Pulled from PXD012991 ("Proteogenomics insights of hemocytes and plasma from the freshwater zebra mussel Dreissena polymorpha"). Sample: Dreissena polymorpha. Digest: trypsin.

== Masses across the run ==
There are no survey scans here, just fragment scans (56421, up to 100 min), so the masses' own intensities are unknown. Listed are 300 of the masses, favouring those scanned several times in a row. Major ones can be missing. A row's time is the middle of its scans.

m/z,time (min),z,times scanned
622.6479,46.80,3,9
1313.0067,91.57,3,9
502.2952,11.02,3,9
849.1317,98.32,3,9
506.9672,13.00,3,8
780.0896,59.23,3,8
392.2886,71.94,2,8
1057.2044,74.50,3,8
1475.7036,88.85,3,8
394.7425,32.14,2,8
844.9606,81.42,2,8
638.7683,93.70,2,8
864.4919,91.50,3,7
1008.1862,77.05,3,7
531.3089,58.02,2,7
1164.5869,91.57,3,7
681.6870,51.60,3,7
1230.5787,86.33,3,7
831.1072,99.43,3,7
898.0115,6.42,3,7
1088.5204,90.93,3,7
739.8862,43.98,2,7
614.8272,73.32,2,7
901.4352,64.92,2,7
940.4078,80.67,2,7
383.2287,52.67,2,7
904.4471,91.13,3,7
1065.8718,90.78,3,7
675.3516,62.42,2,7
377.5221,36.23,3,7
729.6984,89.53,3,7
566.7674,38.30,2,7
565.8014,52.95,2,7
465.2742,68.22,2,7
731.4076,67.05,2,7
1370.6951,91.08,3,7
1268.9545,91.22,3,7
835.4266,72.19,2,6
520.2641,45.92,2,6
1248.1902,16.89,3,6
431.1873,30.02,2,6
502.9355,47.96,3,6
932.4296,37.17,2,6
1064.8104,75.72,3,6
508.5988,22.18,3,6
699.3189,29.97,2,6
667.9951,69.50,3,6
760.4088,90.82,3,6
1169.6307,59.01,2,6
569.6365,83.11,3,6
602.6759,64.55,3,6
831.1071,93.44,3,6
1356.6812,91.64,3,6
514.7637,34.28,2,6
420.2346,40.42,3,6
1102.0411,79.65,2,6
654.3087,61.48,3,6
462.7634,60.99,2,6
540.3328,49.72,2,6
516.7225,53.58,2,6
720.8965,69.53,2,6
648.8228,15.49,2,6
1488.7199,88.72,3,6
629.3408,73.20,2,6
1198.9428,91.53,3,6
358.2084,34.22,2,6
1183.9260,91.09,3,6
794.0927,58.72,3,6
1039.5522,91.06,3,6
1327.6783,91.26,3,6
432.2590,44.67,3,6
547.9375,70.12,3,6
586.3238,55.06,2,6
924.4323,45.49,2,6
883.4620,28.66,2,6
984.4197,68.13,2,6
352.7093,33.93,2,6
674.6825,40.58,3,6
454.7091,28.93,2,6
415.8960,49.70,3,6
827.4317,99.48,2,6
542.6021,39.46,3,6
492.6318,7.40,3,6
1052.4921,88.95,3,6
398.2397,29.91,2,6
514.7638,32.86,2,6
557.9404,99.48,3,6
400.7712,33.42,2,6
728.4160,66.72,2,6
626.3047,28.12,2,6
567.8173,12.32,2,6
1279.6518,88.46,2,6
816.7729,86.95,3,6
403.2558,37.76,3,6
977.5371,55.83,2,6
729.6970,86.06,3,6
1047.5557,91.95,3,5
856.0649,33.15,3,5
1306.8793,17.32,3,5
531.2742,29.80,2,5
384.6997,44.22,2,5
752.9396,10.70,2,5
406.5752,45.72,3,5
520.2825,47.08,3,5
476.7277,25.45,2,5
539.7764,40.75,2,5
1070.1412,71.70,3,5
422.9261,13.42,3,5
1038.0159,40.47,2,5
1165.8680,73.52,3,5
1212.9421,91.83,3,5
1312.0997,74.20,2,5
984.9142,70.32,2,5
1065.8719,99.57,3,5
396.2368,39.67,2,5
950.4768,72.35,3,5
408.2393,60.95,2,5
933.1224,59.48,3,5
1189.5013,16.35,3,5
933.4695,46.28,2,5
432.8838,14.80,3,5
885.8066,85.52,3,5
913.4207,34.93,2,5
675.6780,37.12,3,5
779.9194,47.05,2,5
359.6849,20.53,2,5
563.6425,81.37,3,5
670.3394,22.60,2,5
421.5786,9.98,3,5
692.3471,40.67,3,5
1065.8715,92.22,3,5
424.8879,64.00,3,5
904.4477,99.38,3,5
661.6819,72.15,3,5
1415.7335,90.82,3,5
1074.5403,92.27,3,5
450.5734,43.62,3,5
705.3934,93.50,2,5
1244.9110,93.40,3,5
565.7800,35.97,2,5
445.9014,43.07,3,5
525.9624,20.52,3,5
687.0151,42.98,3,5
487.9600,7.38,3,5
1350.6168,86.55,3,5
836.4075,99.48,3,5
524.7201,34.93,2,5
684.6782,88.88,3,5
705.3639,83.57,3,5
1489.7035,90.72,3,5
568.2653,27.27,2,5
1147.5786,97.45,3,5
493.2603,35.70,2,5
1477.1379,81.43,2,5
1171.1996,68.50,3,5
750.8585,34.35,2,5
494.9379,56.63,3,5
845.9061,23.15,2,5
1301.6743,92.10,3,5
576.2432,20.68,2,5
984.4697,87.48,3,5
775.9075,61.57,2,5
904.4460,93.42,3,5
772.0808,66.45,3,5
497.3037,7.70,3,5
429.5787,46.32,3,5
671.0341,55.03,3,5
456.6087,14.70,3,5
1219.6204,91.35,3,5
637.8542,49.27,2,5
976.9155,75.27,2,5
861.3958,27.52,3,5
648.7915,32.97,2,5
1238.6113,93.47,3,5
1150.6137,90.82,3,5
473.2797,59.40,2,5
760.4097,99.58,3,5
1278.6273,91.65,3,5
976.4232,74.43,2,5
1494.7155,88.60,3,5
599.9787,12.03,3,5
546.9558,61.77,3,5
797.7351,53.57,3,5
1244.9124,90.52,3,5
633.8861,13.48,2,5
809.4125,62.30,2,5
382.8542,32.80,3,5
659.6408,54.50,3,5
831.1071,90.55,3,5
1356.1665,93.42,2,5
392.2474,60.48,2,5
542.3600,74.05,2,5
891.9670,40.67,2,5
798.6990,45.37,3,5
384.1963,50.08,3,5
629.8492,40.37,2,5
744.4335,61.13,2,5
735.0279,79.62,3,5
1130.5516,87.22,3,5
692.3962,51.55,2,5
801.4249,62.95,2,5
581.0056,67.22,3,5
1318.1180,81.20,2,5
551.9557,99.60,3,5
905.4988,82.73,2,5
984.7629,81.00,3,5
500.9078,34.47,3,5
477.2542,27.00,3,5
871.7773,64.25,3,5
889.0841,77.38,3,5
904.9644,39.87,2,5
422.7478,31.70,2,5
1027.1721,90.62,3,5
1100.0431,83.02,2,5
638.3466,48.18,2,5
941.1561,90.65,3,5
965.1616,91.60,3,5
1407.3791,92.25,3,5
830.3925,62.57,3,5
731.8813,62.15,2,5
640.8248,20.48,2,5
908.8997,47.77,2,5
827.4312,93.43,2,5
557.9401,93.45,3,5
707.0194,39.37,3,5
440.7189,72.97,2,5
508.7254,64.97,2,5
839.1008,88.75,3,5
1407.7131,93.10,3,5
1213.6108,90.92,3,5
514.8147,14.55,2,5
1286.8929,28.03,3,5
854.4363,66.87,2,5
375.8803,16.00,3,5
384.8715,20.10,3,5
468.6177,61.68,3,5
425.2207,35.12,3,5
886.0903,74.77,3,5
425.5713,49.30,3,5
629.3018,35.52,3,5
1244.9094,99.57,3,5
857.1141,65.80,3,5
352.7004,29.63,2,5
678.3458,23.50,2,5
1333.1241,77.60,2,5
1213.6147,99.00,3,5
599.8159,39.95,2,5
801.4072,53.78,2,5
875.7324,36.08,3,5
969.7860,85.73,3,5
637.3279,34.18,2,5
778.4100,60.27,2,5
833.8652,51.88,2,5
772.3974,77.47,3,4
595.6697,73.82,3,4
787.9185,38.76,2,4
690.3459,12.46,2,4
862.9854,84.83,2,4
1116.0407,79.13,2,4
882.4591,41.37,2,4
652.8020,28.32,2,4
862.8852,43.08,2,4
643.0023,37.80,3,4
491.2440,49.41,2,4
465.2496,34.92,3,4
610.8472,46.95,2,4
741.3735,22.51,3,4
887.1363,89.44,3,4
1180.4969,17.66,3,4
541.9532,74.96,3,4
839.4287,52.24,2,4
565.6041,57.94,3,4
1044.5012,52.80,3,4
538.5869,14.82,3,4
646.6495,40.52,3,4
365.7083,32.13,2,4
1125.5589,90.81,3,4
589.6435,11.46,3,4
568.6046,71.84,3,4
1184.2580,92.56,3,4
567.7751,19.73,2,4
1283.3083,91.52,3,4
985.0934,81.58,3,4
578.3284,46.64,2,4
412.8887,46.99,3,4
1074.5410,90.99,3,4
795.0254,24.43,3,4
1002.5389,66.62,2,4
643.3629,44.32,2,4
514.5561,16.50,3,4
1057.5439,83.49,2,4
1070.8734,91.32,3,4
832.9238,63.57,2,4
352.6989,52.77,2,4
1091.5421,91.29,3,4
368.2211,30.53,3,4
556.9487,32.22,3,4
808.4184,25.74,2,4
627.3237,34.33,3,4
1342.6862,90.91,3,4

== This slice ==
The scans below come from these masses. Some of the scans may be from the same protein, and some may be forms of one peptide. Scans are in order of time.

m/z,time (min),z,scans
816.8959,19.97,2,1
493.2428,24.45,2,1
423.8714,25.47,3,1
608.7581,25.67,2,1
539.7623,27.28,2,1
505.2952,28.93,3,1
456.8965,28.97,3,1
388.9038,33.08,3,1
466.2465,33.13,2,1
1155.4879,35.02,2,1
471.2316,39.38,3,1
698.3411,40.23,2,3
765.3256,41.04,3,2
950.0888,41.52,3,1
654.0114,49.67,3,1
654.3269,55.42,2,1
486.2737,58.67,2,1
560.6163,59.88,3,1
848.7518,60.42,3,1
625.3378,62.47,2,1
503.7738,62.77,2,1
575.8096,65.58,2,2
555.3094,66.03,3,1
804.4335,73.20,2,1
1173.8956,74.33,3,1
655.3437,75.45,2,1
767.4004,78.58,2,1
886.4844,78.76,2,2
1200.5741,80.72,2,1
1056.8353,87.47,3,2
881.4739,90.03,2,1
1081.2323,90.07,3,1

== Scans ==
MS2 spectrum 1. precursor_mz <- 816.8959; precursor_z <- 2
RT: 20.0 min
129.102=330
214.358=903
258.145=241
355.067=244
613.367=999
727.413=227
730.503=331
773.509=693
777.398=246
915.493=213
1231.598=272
Fragment annotation: [(129.102, "y1-H2O"), (258.145, "y2-NH3"), (613.367, "y5"), (727.413, "y6"), (915.493, "y8"), (1231.598, "y11")]
Rank 1: VSNTNDSSTNPQIQK 0.90
Protein: SH2 domain-containing protein (DPMN_110729, A0A9D4QNB0)

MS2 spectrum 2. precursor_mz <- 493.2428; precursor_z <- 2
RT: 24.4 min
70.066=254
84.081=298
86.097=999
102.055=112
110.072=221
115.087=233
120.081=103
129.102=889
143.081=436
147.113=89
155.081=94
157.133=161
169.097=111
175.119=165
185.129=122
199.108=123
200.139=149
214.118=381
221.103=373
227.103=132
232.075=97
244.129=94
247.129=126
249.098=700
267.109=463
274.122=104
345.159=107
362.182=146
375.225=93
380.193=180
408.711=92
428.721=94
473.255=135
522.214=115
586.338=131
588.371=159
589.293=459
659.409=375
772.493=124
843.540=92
Fragment annotation: [(84.081, "imm. K-NH3"), (86.097, "imm. L/I"), (102.055, "a1"), (110.072, "imm. H"), (247.129, "y2"), (249.098, "b2-H2O"), (267.109, "b2"), (345.159, "int LC(+57.02)A"), (362.182, "b3-H2O"), (375.225, "y3"), (380.193, "b3"), (428.721, "y7++"), (473.255, "int LC(+57.02)AK"), (522.214, "b4-H2O")]
Rank 1: EHLC(+57.02)AKLD 0.98
Protein: Uncharacterized protein (DPMN_108189, A0A9D4QKP6)

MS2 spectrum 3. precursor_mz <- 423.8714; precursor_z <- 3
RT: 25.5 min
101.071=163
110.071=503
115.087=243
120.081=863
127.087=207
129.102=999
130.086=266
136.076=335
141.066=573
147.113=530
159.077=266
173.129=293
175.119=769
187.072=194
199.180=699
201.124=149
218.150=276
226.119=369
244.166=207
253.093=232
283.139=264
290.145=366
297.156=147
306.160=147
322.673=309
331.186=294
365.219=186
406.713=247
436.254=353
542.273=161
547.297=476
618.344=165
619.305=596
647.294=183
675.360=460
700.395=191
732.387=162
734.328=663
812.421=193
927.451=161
Fragment annotation: [(101.071, "imm. Q"), (110.071, "imm. H"), (159.077, "a2"), (175.119, "y1"), (187.072, "b2"), (306.160, "y2"), (406.713, "y6++"), (542.273, "y9++"), (547.297, "y4"), (675.360, "y5"), (812.421, "y6"), (927.451, "y7")]
Rank 1: ADGVDHQQLMR 0.99
Protein: Achaete scute target 1 (DPMN_089034, A0A9D4KXE8)

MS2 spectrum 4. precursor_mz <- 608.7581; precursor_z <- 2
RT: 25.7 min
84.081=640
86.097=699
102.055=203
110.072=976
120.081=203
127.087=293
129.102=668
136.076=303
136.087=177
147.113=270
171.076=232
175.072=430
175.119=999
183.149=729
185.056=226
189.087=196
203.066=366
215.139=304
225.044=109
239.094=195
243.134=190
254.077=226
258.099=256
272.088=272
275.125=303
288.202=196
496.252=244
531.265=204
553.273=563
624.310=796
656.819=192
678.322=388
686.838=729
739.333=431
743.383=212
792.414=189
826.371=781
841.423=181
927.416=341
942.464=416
Fragment annotation: [(120.081, "imm. F"), (175.072, "a2"), (175.119, "y1"), (185.056, "b2-H2O"), (203.066, "b2"), (272.088, "b3-H2O"), (496.252, "y4"), (553.273, "y5"), (624.310, "y6"), (739.333, "y7"), (826.371, "y8"), (927.416, "y9")]
Rank 1: DSSTSDAGSFSR 0.99
Protein: Uncharacterized protein (DPMN_117003, A0A9D4KP16)

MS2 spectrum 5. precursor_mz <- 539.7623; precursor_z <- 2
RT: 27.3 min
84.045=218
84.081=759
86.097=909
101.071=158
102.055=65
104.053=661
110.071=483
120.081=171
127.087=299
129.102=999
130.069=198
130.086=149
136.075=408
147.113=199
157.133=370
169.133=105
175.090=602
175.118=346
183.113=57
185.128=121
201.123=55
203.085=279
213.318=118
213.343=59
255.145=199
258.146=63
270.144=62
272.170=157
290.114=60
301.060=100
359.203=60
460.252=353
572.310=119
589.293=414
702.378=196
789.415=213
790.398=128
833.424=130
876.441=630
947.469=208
Fragment annotation: [(84.045, "imm. E-H2O"), (86.097, "imm. L/I"), (102.055, "imm. E"), (104.053, "imm. M"), (175.090, "a2"), (175.118, "y1"), (183.113, "int SL-H2O"), (201.123, "int SL"), (203.085, "b2"), (255.145, "y2-NH3"), (272.170, "y2"), (290.114, "b3"), (359.203, "y3"), (460.252, "y4"), (589.293, "y5"), (702.378, "y6"), (789.415, "y7"), (876.441, "y8"), (947.469, "y9")]
Rank 1: MASSLETSPR 0.99
Protein: Uncharacterized protein (DPMN_117003, A0A9D4KP16)

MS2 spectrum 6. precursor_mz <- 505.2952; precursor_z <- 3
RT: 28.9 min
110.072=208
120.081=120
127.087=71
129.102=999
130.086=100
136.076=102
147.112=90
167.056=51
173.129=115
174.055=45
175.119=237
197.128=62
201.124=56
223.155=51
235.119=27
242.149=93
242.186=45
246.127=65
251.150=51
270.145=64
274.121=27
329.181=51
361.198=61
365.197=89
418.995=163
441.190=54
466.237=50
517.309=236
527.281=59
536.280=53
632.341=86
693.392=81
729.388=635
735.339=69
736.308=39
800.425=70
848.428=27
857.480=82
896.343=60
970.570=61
Fragment annotation: [(175.119, "y1"), (329.181, "int SIQ"), (365.197, "y6++"), (517.309, "y4"), (527.281, "b5-NH3"), (632.341, "y5"), (693.392, "y12++"), (729.388, "y6"), (857.480, "y7"), (970.570, "y8")]
Rank 1: KSSIQLKPDTLQR 0.99
Protein: SH2 domain-containing protein (DPMN_110729, A0A9D4QNB0)

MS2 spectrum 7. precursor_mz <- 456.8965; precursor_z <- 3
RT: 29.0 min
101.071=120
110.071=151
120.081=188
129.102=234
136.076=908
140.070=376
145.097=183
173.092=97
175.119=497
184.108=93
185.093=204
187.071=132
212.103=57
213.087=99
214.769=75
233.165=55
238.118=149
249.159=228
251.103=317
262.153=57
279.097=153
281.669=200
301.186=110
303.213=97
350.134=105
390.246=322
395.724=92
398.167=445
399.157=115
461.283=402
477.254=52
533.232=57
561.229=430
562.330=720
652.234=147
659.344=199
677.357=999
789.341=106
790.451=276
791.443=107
Fragment annotation: [(101.071, "a1"), (136.076, "imm. Y"), (145.097, "int TA-CO"), (173.092, "int TA"), (175.119, "y1"), (187.071, "int AD"), (212.103, "b2-H2O"), (213.087, "b2-NH3"), (251.103, "int DY-CO"), (279.097, "int DY"), (281.669, "y5++"), (303.213, "y2"), (350.134, "int ADY"), (390.246, "y3"), (395.724, "y7++"), (398.167, "b4-H2O"), (461.283, "y4"), (477.254, "y8++"), (561.229, "b5-H2O"), (562.330, "y5"), (659.344, "y6-H2O"), (677.357, "y6"), (789.341, "b7-H2O")]
Rank 1: QTADYLDTASKR 0.99
Protein: Uncharacterized protein (DPMN_108189, A0A9D4QKP6)

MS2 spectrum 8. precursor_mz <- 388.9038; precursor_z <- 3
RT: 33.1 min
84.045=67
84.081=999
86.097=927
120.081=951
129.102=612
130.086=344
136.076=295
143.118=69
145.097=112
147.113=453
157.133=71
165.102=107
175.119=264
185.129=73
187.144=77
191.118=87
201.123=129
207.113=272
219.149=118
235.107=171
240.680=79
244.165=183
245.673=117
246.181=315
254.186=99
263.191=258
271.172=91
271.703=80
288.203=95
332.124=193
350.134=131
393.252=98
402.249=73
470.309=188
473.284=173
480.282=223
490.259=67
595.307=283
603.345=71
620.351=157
Fragment annotation: [(84.081, "imm. K-NH3"), (86.097, "imm. L/I"), (120.081, "imm. F"), (129.102, "b2++"), (130.086, "y1-NH3"), (147.113, "y1"), (201.123, "int VT"), (207.113, "int SF-CO"), (235.107, "int SF"), (246.181, "y2"), (332.124, "int DSF-H2O"), (350.134, "int DSF"), (393.252, "y3"), (480.282, "y4"), (595.307, "y5")]
Rank 1: KKVTLDSFVK 0.99
Protein: Uncharacterized protein (DPMN_108189, A0A9D4QKP6)

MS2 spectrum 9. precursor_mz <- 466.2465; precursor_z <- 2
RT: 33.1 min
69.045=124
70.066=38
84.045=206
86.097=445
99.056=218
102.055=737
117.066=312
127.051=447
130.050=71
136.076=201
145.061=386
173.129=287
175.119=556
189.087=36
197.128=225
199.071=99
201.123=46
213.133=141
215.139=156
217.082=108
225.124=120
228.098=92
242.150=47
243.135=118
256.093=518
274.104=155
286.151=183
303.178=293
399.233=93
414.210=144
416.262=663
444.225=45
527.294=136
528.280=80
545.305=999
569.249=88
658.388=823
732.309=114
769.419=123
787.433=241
Fragment annotation: [(84.045, "imm. E-H2O"), (86.097, "imm. L/I"), (102.055, "imm. E"), (117.066, "a2"), (127.051, "b2-H2O"), (145.061, "b2"), (175.119, "y1"), (189.087, "int SE-CO"), (199.071, "int SE-H2O"), (215.139, "int EL-CO"), (217.082, "int SE"), (225.124, "int EL-H2O"), (242.150, "int LQ"), (243.135, "int EL"), (256.093, "b3-H2O"), (274.104, "b3"), (286.151, "y2-NH3"), (303.178, "y2"), (399.233, "y3-NH3"), (416.262, "y3"), (527.294, "y4-H2O"), (528.280, "y4-NH3"), (545.305, "y4"), (658.388, "y5"), (769.419, "y6-H2O"), (787.433, "y6")]
Rank 1: GSELELQR 0.99
Protein: Cathepsin L (DPMN_031293, A0A9D4RHW8)

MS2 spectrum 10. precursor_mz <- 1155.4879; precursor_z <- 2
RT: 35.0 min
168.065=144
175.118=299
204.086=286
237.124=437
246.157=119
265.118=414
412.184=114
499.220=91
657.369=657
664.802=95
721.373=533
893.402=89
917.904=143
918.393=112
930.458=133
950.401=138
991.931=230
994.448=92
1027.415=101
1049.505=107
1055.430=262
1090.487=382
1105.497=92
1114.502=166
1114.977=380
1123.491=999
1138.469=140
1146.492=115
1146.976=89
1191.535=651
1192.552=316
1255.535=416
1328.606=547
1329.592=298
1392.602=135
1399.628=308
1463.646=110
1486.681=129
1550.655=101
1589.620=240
Fragment annotation: [(175.118, "y1"), (237.124, "a2"), (246.157, "y2"), (265.118, "b2"), (412.184, "b3"), (499.220, "b4"), (657.369, "y7-CH4SO"), (721.373, "y7"), (893.402, "y9"), (930.458, "y10-CH4SO"), (994.448, "y10"), (1055.430, "b9"), (1090.487, "y11-CH4SO"), (1123.491, "p-CH4SO++"), (1138.469, "b10-H2O"), (1146.492, "p-H2O++"), (1146.976, "p-NH3++"), (1191.535, "y12-CH4SO"), (1255.535, "y12"), (1328.606, "y13-CH4SO"), (1392.602, "y13"), (1463.646, "y14"), (1550.655, "y15"), (1589.620, "b14")]
Rank 1: TYFSC(+57.02)TSAHTC(+57.02)TGDGTAM(+15.99)VAR 0.99
Protein: FAD-dependent oxidoreductase 2 FAD-binding domain-containing protein (DPMN_021446, A0A9D4NP31)

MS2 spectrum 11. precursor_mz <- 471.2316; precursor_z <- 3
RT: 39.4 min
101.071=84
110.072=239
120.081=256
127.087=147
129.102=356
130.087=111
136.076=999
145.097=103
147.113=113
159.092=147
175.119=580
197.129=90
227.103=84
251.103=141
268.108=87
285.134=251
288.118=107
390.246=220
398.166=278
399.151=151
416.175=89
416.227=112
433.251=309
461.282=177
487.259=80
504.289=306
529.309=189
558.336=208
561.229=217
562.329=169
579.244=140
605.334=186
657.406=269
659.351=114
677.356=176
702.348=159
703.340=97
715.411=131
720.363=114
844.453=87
Against scan 7, this peptide measures about 43.01 Da heavier. The peaks in common include scan 7's y1. Shifted by that mass: scan 7's y3 to 433.251, y4 to 504.289, y5 to 605.334, y6 to 720.363.
Fragment annotation: [(101.071, "a1"), (136.076, "imm. Y"), (175.119, "y1"), (288.118, "int TAD"), (398.166, "b4-H2O"), (399.151, "b4-NH3"), (416.175, "b4"), (416.227, "y3-NH3"), (433.251, "y3"), (487.259, "y4-NH3"), (504.289, "y4"), (561.229, "b5-H2O"), (579.244, "b5"), (605.334, "y5"), (702.348, "y6-H2O"), (703.340, "y6-NH3"), (720.363, "y6")]
Rank 1: QTADYLDTASK(+43.01)R 0.90
Protein: Uncharacterized protein (DPMN_108189, A0A9D4QKP6)

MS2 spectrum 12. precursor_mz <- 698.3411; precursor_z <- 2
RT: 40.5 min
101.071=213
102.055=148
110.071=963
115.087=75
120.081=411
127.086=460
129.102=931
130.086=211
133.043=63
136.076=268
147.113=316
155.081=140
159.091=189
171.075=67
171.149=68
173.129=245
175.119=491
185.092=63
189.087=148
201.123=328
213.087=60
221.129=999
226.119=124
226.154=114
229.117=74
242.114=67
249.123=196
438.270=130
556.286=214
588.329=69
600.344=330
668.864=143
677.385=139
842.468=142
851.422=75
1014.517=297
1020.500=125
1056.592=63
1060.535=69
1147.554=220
Fragment annotation: [(102.055, "imm. E"), (120.081, "imm. F"), (129.102, "y1-H2O"), (130.086, "y1-NH3"), (147.113, "y1"), (221.129, "a2"), (249.123, "b2"), (588.329, "y5"), (1060.535, "y10"), (1147.554, "y11")]
Rank 1: TFSGDSNVNVEVK 0.90
Protein: Uncharacterized protein (DPMN_108189, A0A9D4QKP6)

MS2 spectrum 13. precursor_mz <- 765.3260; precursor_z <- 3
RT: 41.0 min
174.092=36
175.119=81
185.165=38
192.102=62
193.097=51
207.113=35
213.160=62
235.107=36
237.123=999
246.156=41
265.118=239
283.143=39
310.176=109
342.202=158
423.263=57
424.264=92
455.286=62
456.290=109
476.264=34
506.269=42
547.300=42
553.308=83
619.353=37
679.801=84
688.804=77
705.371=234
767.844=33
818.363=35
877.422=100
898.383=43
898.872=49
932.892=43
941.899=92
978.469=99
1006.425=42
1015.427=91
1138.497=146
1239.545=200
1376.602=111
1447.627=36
Against scan 10, this peptide measures about 16.01 Da lighter. Shared peaks include that scan's b2, y1 and y2. Shifted by that mass: scan 10's y7 to 705.371, y12 to 1239.545, y13 to 1376.602, y14 to 1447.627.
Fragment annotation: [(175.119, "y1"), (207.113, "int FS-CO"), (235.107, "int FS"), (237.123, "a2"), (246.156, "y2"), (265.118, "b2"), (476.264, "y4"), (547.300, "y5"), (679.801, "y13-H2O++"), (688.804, "y13++"), (705.371, "y7"), (767.844, "y15++"), (818.363, "y16++"), (877.422, "y9"), (898.383, "y17++"), (932.892, "y18-H2O++"), (941.899, "y18++"), (978.469, "y10"), (1006.425, "y19-H2O++"), (1015.427, "y19++"), (1138.497, "y11"), (1239.545, "y12"), (1376.602, "y13"), (1447.627, "y14")]
Rank 1: TYFSC(+57.02)TSAHTC(+57.02)TGDGTAMVAR 0.99
Protein: FAD-dependent oxidoreductase 2 FAD-binding domain-containing protein (DPMN_021446, A0A9D4NP31)

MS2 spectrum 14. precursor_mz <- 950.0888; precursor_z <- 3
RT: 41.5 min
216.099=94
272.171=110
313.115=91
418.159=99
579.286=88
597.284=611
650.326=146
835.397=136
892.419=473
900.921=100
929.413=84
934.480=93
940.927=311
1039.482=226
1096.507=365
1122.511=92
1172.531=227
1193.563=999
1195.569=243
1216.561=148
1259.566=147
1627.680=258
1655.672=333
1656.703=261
Fragment annotation: [(272.171, "y2"), (313.115, "b3-H2O"), (418.159, "b4"), (579.286, "y5"), (597.284, "y12++"), (650.326, "y6"), (835.397, "y8"), (892.419, "y9"), (1039.482, "y10"), (1096.507, "y11"), (1172.531, "y23++"), (1193.563, "y12"), (1259.566, "y25++"), (1627.680, "a16"), (1655.672, "b16")]
Rank 1: DSQSSTTGYRDNQSGAPGFGGQAGSYPR 0.90
Protein: Uncharacterized protein (DPMN_117003, A0A9D4KP16)

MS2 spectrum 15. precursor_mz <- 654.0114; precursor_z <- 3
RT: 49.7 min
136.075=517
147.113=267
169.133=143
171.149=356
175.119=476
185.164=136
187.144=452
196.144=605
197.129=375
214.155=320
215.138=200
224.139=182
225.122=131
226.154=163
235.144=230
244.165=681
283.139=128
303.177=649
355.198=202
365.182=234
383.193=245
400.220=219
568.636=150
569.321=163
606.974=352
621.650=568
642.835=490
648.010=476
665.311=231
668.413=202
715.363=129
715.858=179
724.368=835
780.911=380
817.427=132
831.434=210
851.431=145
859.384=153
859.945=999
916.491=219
Fragment annotation: [(136.075, "imm. Y"), (175.119, "y1"), (187.144, "int TI-CO"), (197.129, "int TI-H2O"), (214.155, "a2"), (215.138, "int TI"), (224.139, "b2-H2O"), (225.122, "b2-NH3"), (383.193, "b4-NH3"), (400.220, "b4"), (569.321, "y5"), (642.835, "y11++"), (648.010, "p-H2O+++"), (715.363, "y12-H2O++"), (715.858, "y12-NH3++"), (724.368, "y12++"), (780.911, "y13++"), (831.434, "y14++"), (851.431, "y15-NH3++"), (859.945, "y15++"), (916.491, "y16++")]
Rank 1: QLGTIYSTLEREHGISR 0.99
Protein: Achaete scute target 1 (DPMN_089034, A0A9D4KXE8)

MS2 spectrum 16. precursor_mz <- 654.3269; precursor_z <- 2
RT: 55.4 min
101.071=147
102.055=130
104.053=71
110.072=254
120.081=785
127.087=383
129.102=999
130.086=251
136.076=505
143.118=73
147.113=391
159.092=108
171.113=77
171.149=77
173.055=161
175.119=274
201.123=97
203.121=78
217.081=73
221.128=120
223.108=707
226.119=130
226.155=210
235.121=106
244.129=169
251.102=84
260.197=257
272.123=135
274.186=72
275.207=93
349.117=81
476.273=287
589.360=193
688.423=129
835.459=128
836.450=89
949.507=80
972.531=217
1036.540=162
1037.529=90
Fragment annotation: [(102.055, "imm. E"), (104.053, "imm. M"), (129.102, "y1-H2O"), (130.086, "y1-NH3"), (147.113, "y1"), (173.055, "b2"), (244.129, "a3"), (260.197, "y2"), (272.123, "b3"), (349.117, "int SNM(+15.99)"), (476.273, "y4"), (589.360, "y5"), (688.423, "y6"), (835.459, "y7"), (949.507, "y8"), (972.531, "y9-CH4SO"), (1036.540, "y9")]
Rank 1: DGVSNM(+15.99)VISEIK 0.99
Protein: Uncharacterized protein (DPMN_108189, A0A9D4QKP6)

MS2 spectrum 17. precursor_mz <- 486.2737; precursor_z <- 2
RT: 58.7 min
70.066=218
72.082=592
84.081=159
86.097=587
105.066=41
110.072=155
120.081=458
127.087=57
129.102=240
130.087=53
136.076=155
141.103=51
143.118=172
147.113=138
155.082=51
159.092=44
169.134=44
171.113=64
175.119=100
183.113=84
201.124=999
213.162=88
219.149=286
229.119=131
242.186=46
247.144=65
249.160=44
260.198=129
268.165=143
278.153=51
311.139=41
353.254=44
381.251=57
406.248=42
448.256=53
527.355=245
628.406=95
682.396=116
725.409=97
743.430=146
Fragment annotation: [(70.066, "imm. P"), (84.081, "imm. K-NH3"), (86.097, "imm. L/I"), (127.087, "int PG-CO"), (129.102, "y1-H2O"), (130.087, "y1-NH3"), (143.118, "int GL-CO"), (147.113, "y1"), (155.082, "int PG"), (171.113, "int GL"), (201.124, "a2"), (229.119, "b2"), (242.186, "y2-H2O"), (260.198, "y2"), (268.165, "int PGL"), (381.251, "int PGLL"), (527.355, "y5"), (628.406, "y6"), (743.430, "y7")]
Rank 1: DLDTPGLLK 0.99
Protein: Thioredoxin domain-containing protein (DPMN_189484, A0A9D4DTL9)

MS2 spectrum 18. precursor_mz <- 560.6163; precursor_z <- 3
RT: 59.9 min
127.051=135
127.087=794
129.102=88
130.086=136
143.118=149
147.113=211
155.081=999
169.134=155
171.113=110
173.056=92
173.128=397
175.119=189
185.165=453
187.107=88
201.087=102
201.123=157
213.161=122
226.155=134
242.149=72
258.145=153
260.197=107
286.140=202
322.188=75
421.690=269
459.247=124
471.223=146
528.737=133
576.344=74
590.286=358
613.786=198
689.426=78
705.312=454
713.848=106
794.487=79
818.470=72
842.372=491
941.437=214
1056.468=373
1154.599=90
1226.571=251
Fragment annotation: [(127.087, "a2"), (143.118, "int IG-CO"), (155.081, "b2"), (171.113, "int IG"), (173.128, "int SI-CO"), (175.119, "y1"), (187.107, "int VS"), (201.123, "int SI"), (226.155, "a3"), (258.145, "int SIG"), (286.140, "int GID"), (322.188, "y2"), (421.690, "y6++"), (459.247, "y3"), (471.223, "y7++"), (528.737, "y8++"), (590.286, "y4"), (613.786, "y10++"), (705.312, "y5"), (713.848, "y12++"), (842.372, "y6"), (941.437, "y7"), (1056.468, "y8"), (1226.571, "y10")]
Rank 1: GPVSIGIDVHDMHFR 0.99
Protein: Cathepsin L (DPMN_031293, A0A9D4RHW8)

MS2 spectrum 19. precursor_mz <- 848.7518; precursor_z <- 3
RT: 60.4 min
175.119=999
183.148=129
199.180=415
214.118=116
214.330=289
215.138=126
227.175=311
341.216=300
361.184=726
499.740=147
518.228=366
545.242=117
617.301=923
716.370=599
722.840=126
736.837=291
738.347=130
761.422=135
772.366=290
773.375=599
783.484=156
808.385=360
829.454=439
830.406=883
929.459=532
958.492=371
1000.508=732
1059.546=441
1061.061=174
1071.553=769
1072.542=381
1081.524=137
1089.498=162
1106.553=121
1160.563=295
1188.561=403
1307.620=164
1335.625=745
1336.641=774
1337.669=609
Fragment annotation: [(175.119, "y1"), (361.184, "y3"), (545.242, "b9++"), (736.837, "b12++"), (772.366, "b13++"), (773.375, "y7"), (830.406, "y8"), (929.459, "b8"), (1000.508, "y10"), (1071.553, "y11"), (1089.498, "b9"), (1160.563, "a10"), (1188.561, "b10"), (1335.625, "b11"), (1337.669, "y13-H2O")]
Rank 1: VAMQLRDDC(+57.02)VFHAAVGPISDGER via the M+1 peak 0.90
Protein: Thioredoxin domain-containing protein (DPMN_189484, A0A9D4DTL9)

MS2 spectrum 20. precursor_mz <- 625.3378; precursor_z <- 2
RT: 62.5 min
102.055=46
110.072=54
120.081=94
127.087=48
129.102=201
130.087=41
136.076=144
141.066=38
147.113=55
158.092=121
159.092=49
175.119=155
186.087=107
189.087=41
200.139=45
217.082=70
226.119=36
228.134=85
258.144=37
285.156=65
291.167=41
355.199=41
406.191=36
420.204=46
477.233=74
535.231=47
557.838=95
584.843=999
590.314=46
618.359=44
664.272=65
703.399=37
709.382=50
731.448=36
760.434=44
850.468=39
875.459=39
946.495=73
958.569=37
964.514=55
Fragment annotation: [(120.081, "imm. F"), (129.102, "y1-H2O"), (130.087, "y1-NH3"), (147.113, "y1"), (158.092, "a2"), (186.087, "b2"), (285.156, "b3"), (291.167, "y3"), (406.191, "y4"), (477.233, "y5"), (590.314, "y6"), (703.399, "y7"), (850.468, "y8"), (946.495, "y9-H2O"), (964.514, "y9")]
Rank 1: NAVNFLIADGSK via the M+1 peak 0.99
Protein: Thioredoxin domain-containing protein (DPMN_189484, A0A9D4DTL9)

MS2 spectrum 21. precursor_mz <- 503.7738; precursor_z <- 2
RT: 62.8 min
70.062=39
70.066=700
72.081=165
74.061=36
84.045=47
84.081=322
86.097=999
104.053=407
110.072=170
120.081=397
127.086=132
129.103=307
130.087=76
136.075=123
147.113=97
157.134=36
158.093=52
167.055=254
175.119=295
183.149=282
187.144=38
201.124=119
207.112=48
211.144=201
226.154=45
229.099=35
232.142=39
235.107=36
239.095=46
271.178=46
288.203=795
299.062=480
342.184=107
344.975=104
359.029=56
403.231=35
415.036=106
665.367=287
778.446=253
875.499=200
Fragment annotation: [(70.066, "imm. P"), (72.081, "imm. V"), (86.097, "imm. L/I"), (104.053, "imm. M"), (136.075, "imm. Y"), (158.093, "y1-NH3"), (175.119, "y1"), (183.149, "int PL-CO"), (211.144, "int PL"), (229.099, "b2"), (271.178, "y2-NH3"), (288.203, "y2"), (342.184, "b3"), (403.231, "y3"), (665.367, "y5"), (778.446, "y6"), (875.499, "y7")]
Rank 1: MPLYVDIR 0.99
Protein: Ig-like domain-containing protein (DPMN_074913, A0A9D3YH54)

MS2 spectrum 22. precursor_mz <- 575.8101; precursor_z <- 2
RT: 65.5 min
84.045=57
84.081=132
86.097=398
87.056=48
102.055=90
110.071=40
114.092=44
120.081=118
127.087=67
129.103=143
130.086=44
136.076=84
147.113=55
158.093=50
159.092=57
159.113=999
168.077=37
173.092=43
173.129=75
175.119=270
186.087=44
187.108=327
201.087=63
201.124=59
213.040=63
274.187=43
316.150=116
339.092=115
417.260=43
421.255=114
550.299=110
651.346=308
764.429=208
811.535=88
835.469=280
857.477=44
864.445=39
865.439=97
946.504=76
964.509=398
Fragment annotation: [(84.045, "imm. E-H2O"), (86.097, "imm. L/I"), (102.055, "imm. E"), (120.081, "imm. F"), (158.093, "y1-NH3"), (159.113, "a2"), (173.092, "int EA-CO"), (175.119, "y1"), (187.108, "b2"), (201.087, "int EA"), (274.187, "y2"), (316.150, "b3"), (421.255, "y3"), (550.299, "y4"), (651.346, "y5"), (764.429, "y6"), (835.469, "y7"), (946.504, "y8-H2O"), (964.509, "y8")]
Rank 1: SVEALTEFVR 0.99
Protein: Thioredoxin domain-containing protein (DPMN_189484, A0A9D4DTL9)

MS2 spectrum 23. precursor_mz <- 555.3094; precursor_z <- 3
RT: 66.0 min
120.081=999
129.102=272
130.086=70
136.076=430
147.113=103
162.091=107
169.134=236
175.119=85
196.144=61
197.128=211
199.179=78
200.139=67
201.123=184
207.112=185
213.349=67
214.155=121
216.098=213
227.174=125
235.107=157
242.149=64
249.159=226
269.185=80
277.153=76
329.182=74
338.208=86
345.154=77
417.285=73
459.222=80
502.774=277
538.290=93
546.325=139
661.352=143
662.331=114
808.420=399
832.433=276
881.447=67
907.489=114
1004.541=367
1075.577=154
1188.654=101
Fragment annotation: [(120.081, "imm. F"), (129.102, "y1-H2O"), (130.086, "y1-NH3"), (147.113, "y1"), (169.134, "int PV-CO"), (197.128, "int PV"), (199.179, "int IL-CO"), (200.139, "int AK"), (207.112, "a2"), (214.155, "int QI-CO"), (216.098, "int SQ"), (227.174, "int IL"), (235.107, "b2"), (242.149, "int QI"), (329.182, "int SQI"), (345.154, "b3-H2O"), (417.285, "y4"), (459.222, "b4-NH3"), (502.774, "y9++"), (538.290, "y10++"), (546.325, "y5"), (661.352, "y6"), (808.420, "y7"), (907.489, "y8"), (1004.541, "y9"), (1075.577, "y10"), (1188.654, "y11")]
Rank 1: FSQILAPVFDEAAKK 0.99
Protein: Thioredoxin domain-containing protein (DPMN_189484, A0A9D4DTL9)

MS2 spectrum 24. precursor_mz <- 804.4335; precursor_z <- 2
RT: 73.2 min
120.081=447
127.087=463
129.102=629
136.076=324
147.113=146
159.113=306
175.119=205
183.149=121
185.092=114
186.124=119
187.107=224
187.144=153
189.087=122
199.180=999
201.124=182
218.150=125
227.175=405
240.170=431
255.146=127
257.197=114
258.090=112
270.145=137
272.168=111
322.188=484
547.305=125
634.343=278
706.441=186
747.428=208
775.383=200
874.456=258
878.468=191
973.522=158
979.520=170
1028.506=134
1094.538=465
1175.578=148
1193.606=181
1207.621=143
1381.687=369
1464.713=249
Fragment annotation: [(129.102, "y1-H2O"), (147.113, "y1"), (199.180, "a2"), (201.124, "y2-NH3"), (218.150, "y2"), (227.175, "b2"), (547.305, "y5"), (634.343, "y6"), (747.428, "y7"), (878.468, "y8"), (979.520, "y9"), (1094.538, "y10"), (1193.606, "y11"), (1381.687, "y13")]
Rank 1: LISTVDTMLSTDIAK 0.99
Protein: Achaete scute target 1 (DPMN_089034, A0A9D4KXE8)

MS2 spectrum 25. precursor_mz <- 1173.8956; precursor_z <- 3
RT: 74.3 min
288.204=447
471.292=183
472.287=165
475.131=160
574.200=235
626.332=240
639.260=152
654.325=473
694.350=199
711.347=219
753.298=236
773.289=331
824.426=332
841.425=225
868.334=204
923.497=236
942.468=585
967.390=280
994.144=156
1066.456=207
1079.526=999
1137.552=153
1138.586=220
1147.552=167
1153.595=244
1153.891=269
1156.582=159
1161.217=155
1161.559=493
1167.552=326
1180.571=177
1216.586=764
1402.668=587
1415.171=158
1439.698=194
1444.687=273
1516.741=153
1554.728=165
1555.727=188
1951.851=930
Fragment annotation: no ion series assigned
Rank 1: unknown

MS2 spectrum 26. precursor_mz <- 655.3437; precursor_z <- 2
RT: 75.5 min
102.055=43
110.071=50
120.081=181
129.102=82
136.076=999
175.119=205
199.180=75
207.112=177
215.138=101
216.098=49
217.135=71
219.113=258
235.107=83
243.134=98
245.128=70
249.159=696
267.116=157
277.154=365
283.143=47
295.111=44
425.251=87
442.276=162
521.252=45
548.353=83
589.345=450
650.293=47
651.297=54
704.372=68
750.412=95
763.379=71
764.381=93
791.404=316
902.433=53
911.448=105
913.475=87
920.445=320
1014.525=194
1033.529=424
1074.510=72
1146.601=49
Fragment annotation: [(102.055, "imm. E"), (120.081, "imm. F"), (136.076, "imm. Y"), (175.119, "y1"), (215.138, "int LE-CO"), (217.135, "int FP-CO"), (243.134, "int LE"), (245.128, "int FP"), (249.159, "a2"), (277.154, "b2"), (425.251, "y4-NH3"), (442.276, "y4"), (589.345, "y5"), (704.372, "y6"), (791.404, "y7"), (902.433, "y8-H2O"), (920.445, "y8"), (1033.529, "y9")]
Rank 1: YLLESDFPGLR 0.99
Protein: Achaete scute target 1 (DPMN_089034, A0A9D4KXE8)
Likely also present: YMTYSDFILR, 2+, precursor 654.82. Ions: b2 295.111, y4 548.353, y6 750.412, y7 913.475, y8 1014.525

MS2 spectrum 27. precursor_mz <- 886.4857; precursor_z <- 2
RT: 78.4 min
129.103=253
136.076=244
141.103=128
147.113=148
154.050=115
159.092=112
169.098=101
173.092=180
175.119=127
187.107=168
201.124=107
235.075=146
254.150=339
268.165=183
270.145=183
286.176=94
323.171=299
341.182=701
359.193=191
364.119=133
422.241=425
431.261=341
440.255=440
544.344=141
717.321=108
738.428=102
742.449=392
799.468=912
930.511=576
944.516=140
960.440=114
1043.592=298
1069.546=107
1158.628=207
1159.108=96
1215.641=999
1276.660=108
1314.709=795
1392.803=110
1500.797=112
Fragment annotation: [(129.103, "y1-H2O"), (147.113, "y1"), (169.098, "int VS-H2O"), (173.092, "b2"), (187.107, "int VS"), (201.124, "int TV"), (254.150, "b3-H2O"), (268.165, "int VSV-H2O"), (286.176, "int VSV"), (341.182, "b4-H2O"), (359.193, "b4"), (431.261, "y4"), (440.255, "b5-H2O"), (544.344, "y5"), (742.449, "y7"), (799.468, "y8"), (930.511, "y9"), (1043.592, "y10"), (1158.628, "y11"), (1215.641, "y12"), (1314.709, "y13"), (1500.797, "y15")]
Rank 1: ATVSVVGDIMGPTLGNLK 0.99
Protein: Uncharacterized protein (DPMN_108189, A0A9D4QKP6)

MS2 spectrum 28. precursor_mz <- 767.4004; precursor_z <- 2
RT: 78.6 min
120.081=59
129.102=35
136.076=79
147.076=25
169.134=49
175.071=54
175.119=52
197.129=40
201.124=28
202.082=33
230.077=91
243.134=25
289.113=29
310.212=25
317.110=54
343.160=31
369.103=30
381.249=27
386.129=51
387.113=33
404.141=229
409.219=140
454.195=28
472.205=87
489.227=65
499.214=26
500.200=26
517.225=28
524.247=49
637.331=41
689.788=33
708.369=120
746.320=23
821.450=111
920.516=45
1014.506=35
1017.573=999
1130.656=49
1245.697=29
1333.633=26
Fragment annotation: [(120.081, "imm. F"), (147.076, "a2"), (169.134, "int PV-CO"), (175.071, "b2"), (175.119, "y1"), (197.129, "int PV"), (202.082, "int SN"), (230.077, "int ND"), (289.113, "b3"), (310.212, "int LPV"), (317.110, "int SND"), (343.160, "int NDL"), (381.249, "int PVLA"), (386.129, "b4-H2O"), (387.113, "b4-NH3"), (404.141, "b4"), (409.219, "y3"), (489.227, "a5"), (499.214, "b5-H2O"), (500.200, "b5-NH3"), (517.225, "b5"), (524.247, "y4"), (637.331, "y5"), (708.369, "y6"), (821.450, "y7"), (920.516, "y8"), (1017.573, "y9"), (1130.656, "y10")]
Rank 1: SSNDLPVLAIDSFR 0.99
Protein: Thioredoxin domain-containing protein (DPMN_189484, A0A9D4DTL9)

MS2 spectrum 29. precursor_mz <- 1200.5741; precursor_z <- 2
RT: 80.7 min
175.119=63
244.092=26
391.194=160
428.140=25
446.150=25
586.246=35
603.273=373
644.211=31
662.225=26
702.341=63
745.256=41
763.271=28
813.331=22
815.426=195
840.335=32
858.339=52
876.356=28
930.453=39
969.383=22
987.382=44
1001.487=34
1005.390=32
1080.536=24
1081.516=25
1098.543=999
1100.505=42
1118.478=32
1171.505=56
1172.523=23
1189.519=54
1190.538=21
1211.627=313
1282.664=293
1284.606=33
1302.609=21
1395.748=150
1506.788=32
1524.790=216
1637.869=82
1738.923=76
Fragment annotation: [(175.119, "y1"), (244.092, "b3"), (391.194, "y3"), (428.140, "b5-H2O"), (446.150, "b5"), (586.246, "y5-NH3"), (603.273, "y5"), (644.211, "b7-H2O"), (662.225, "b7"), (702.341, "y6"), (745.256, "b8-H2O"), (763.271, "b8"), (815.426, "y7"), (858.339, "b9-H2O"), (876.356, "b9"), (930.453, "y8"), (987.382, "b10-H2O"), (1001.487, "y9"), (1005.390, "b10"), (1080.536, "y10-H2O"), (1081.516, "y10-NH3"), (1098.543, "y10"), (1118.478, "b11"), (1171.505, "b12-H2O"), (1189.519, "b12"), (1211.627, "y11"), (1282.664, "y12"), (1284.606, "b13-H2O"), (1302.609, "b13"), (1395.748, "y13"), (1506.788, "y14-H2O"), (1524.790, "y14"), (1637.869, "y15"), (1738.923, "y16")]
Rank 1: GGESDSETIELALPADLVPDSER 0.99
Protein: Uncharacterized protein (DPMN_108189, A0A9D4QKP6)

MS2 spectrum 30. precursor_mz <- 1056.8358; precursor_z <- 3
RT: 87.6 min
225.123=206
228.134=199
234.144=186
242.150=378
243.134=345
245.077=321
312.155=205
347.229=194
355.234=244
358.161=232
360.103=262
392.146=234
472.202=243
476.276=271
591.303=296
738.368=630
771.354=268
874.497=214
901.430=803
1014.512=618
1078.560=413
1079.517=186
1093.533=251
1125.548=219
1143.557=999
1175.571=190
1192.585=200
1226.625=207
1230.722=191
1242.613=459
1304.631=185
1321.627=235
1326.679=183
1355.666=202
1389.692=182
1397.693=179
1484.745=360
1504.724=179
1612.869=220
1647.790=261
Fragment annotation: [(225.123, "b2-H2O"), (234.144, "y2"), (242.150, "int IQ"), (243.134, "b2"), (245.077, "int DE"), (312.155, "b3-H2O"), (347.229, "y3"), (358.161, "int DEL"), (360.103, "int DED"), (392.146, "int EDF"), (476.276, "y4"), (591.303, "y5"), (738.368, "y6"), (771.354, "b8-H2O"), (901.430, "y7"), (1014.512, "y8"), (1125.548, "y9-H2O"), (1143.557, "y9"), (1175.571, "b11-NH3"), (1192.585, "b11"), (1242.613, "y10"), (1304.631, "y21++"), (1321.627, "b12"), (1389.692, "y11"), (1504.724, "y12")]
Rank 1: ELSSSGDIQKFEVDEDFVELYFDELSK 0.99
Protein: Uncharacterized protein (DPMN_108189, A0A9D4QKP6)

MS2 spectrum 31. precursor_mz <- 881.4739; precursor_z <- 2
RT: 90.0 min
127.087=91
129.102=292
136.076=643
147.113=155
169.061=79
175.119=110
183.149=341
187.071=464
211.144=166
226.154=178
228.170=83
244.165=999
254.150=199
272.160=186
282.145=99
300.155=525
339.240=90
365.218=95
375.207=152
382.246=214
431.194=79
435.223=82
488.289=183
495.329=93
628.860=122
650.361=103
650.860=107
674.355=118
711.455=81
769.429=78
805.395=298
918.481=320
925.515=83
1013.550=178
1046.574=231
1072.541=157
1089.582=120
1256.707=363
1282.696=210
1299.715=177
Fragment annotation: [(129.102, "y1-H2O"), (136.076, "imm. Y"), (147.113, "y1"), (169.061, "b2-H2O"), (183.149, "int PI-CO"), (187.071, "b2"), (211.144, "int PI"), (226.154, "y2-H2O"), (244.165, "y2"), (272.160, "a3"), (282.145, "b3-H2O"), (300.155, "b3"), (375.207, "y3"), (382.246, "int PIK(+43.01)"), (431.194, "int IMAD"), (488.289, "y4"), (495.329, "int PIK(+43.01)I"), (650.361, "y11++"), (650.860, "y11++ isotope"), (674.355, "y6"), (805.395, "y7"), (918.481, "y8"), (1089.582, "y9"), (1282.696, "y11-NH3"), (1299.715, "y11")]
Rank 1: EGIYPIK(+43.01)IMADLMPK 0.85
Protein: Uncharacterized protein (DPMN_108189, A0A9D4QKP6)

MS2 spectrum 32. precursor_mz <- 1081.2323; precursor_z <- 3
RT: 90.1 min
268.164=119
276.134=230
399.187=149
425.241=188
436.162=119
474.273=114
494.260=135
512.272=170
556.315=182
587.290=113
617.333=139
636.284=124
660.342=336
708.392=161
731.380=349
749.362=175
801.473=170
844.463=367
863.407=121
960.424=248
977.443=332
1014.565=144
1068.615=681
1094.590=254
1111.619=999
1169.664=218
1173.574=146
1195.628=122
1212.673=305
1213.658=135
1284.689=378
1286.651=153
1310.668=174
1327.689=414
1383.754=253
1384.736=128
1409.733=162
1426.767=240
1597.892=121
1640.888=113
Fragment annotation: [(268.164, "int PGI"), (276.134, "b2"), (425.241, "int PVLD"), (436.162, "b3"), (474.273, "y3"), (512.272, "int PVLDS"), (556.315, "y10++"), (636.284, "b5"), (660.342, "y5"), (731.380, "y6"), (749.362, "b6"), (844.463, "y7"), (863.407, "b7"), (960.424, "b8-NH3"), (977.443, "b8"), (1014.565, "y9"), (1094.590, "y10-NH3"), (1111.619, "y10"), (1173.574, "b10"), (1195.628, "y11-NH3"), (1212.673, "y11"), (1286.651, "b11"), (1310.668, "y12-NH3"), (1327.689, "y12"), (1409.733, "y13-NH3"), (1426.767, "y13"), (1640.888, "y15")]
Rank 1: FQC(+57.02)SLLNNPVLDSITIVDTPGILAGEK(+43.01)QR 0.90
Protein: Achaete scute target 1 (DPMN_089034, A0A9D4KXE8)

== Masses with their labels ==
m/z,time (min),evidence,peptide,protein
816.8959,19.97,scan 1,VSNTNDSSTNPQIQK,SH2 domain-containing protein (A0A9D4QNB0)
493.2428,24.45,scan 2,EHLC(+57.02)AKLD,Uncharacterized protein (A0A9D4QKP6)
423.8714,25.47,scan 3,ADGVDHQQLMR,Achaete scute target 1 (A0A9D4KXE8)
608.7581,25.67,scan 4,DSSTSDAGSFSR,Uncharacterized protein (A0A9D4KP16)
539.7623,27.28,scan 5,MASSLETSPR,Uncharacterized protein (A0A9D4KP16)
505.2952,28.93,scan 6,KSSIQLKPDTLQR,SH2 domain-containing protein (A0A9D4QNB0)
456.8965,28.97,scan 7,QTADYLDTASKR,Uncharacterized protein (A0A9D4QKP6)
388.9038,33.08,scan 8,KKVTLDSFVK,Uncharacterized protein (A0A9D4QKP6)
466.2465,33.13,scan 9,GSELELQR,Cathepsin L (A0A9D4RHW8)
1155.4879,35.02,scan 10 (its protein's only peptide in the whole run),TYFSC(+57.02)TSAHTC(+57.02)TGDGTAM(+15.99)VAR,FAD-dependent oxidoreductase 2 FAD-binding domain-containing protein (A0A9D4NP31) (rests on one peptide)
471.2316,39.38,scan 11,QTADYLDTASK(+43.01)R,Uncharacterized protein (A0A9D4QKP6)
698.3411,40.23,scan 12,TFSGDSNVNVEVK,Uncharacterized protein (A0A9D4QKP6)
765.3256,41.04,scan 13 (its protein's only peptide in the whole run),TYFSC(+57.02)TSAHTC(+57.02)TGDGTAMVAR,FAD-dependent oxidoreductase 2 FAD-binding domain-containing protein (A0A9D4NP31) (rests on one peptide)
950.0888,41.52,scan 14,DSQSSTTGYRDNQSGAPGFGGQAGSYPR,Uncharacterized protein (A0A9D4KP16)
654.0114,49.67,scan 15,QLGTIYSTLEREHGISR,Achaete scute target 1 (A0A9D4KXE8)
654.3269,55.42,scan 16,DGVSNM(+15.99)VISEIK,Uncharacterized protein (A0A9D4QKP6)
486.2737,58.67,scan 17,DLDTPGLLK,Thioredoxin domain-containing protein (A0A9D4DTL9)
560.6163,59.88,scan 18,GPVSIGIDVHDMHFR,Cathepsin L (A0A9D4RHW8)
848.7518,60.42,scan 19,VAMQLRDDC(+57.02)VFHAAVGPISDGER via the M+1 peak,Thioredoxin domain-containing protein (A0A9D4DTL9)
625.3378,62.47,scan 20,NAVNFLIADGSK via the M+1 peak,Thioredoxin domain-containing protein (A0A9D4DTL9)
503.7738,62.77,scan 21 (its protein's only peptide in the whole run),MPLYVDIR,Ig-like domain-containing protein (A0A9D3YH54) (rests on one peptide)
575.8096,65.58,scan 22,SVEALTEFVR,Thioredoxin domain-containing protein (A0A9D4DTL9)
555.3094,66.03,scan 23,FSQILAPVFDEAAKK,Thioredoxin domain-containing protein (A0A9D4DTL9)
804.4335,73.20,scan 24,LISTVDTMLSTDIAK,Achaete scute target 1 (A0A9D4KXE8)
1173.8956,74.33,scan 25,unknown,-
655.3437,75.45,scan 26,YLLESDFPGLR,Achaete scute target 1 (A0A9D4KXE8)
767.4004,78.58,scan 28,SSNDLPVLAIDSFR,Thioredoxin domain-containing protein (A0A9D4DTL9)
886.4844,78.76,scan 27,ATVSVVGDIMGPTLGNLK,Uncharacterized protein (A0A9D4QKP6)
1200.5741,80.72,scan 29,GGESDSETIELALPADLVPDSER,Uncharacterized protein (A0A9D4QKP6)
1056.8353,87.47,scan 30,ELSSSGDIQKFEVDEDFVELYFDELSK,Uncharacterized protein (A0A9D4QKP6)
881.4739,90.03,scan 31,EGIYPIK(+43.01)IMADLMPK,Uncharacterized protein (A0A9D4QKP6)
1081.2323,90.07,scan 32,FQC(+57.02)SLLNNPVLDSITIVDTPGILAGEK(+43.01)QR,Achaete scute target 1 (A0A9D4KXE8)

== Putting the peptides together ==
- Scans 1 and 6: 2 peptides of SH2 domain-containing protein (DPMN_110729, A0A9D4QNB0). These scans cover residues 303-317 and 405-417 of its 588 residues.
- Scans 2, 7, 8, 11, 12, 16, 27, 29, 30 and 31: 9 peptides of Uncharacterized protein (DPMN_108189, A0A9D4QKP6). These scans cover residues 73-84, 292-332, 631-643, 733-744, 758-784, 896-920 and 978-985 of its 1010 residues.
- Scans 3, 15, 24, 26 and 32: 5 peptides of Achaete scute target 1 (DPMN_089034, A0A9D4KXE8). These scans cover residues 75-85, 134-162, 219-229, 332-348 and 376-390 of its 538 residues.
- Scans 4, 5 and 14: 3 peptides of Uncharacterized protein (DPMN_117003, A0A9D4KP16). These scans cover residues 17-26, 348-359 and 372-399 of its 850 residues.
- Scans 9 and 18: 2 peptides of Cathepsin L (DPMN_031293, A0A9D4RHW8). These scans cover residues 262-269 and 275-289 of its 361 residues.
- Scans 17, 19, 20, 22, 23 and 28: 6 peptides of Thioredoxin domain-containing protein (DPMN_189484, A0A9D4DTL9). These scans cover residues 62-76, 130-139, 183-205, 295-306, 317-330 and 342-350 of its 520 residues.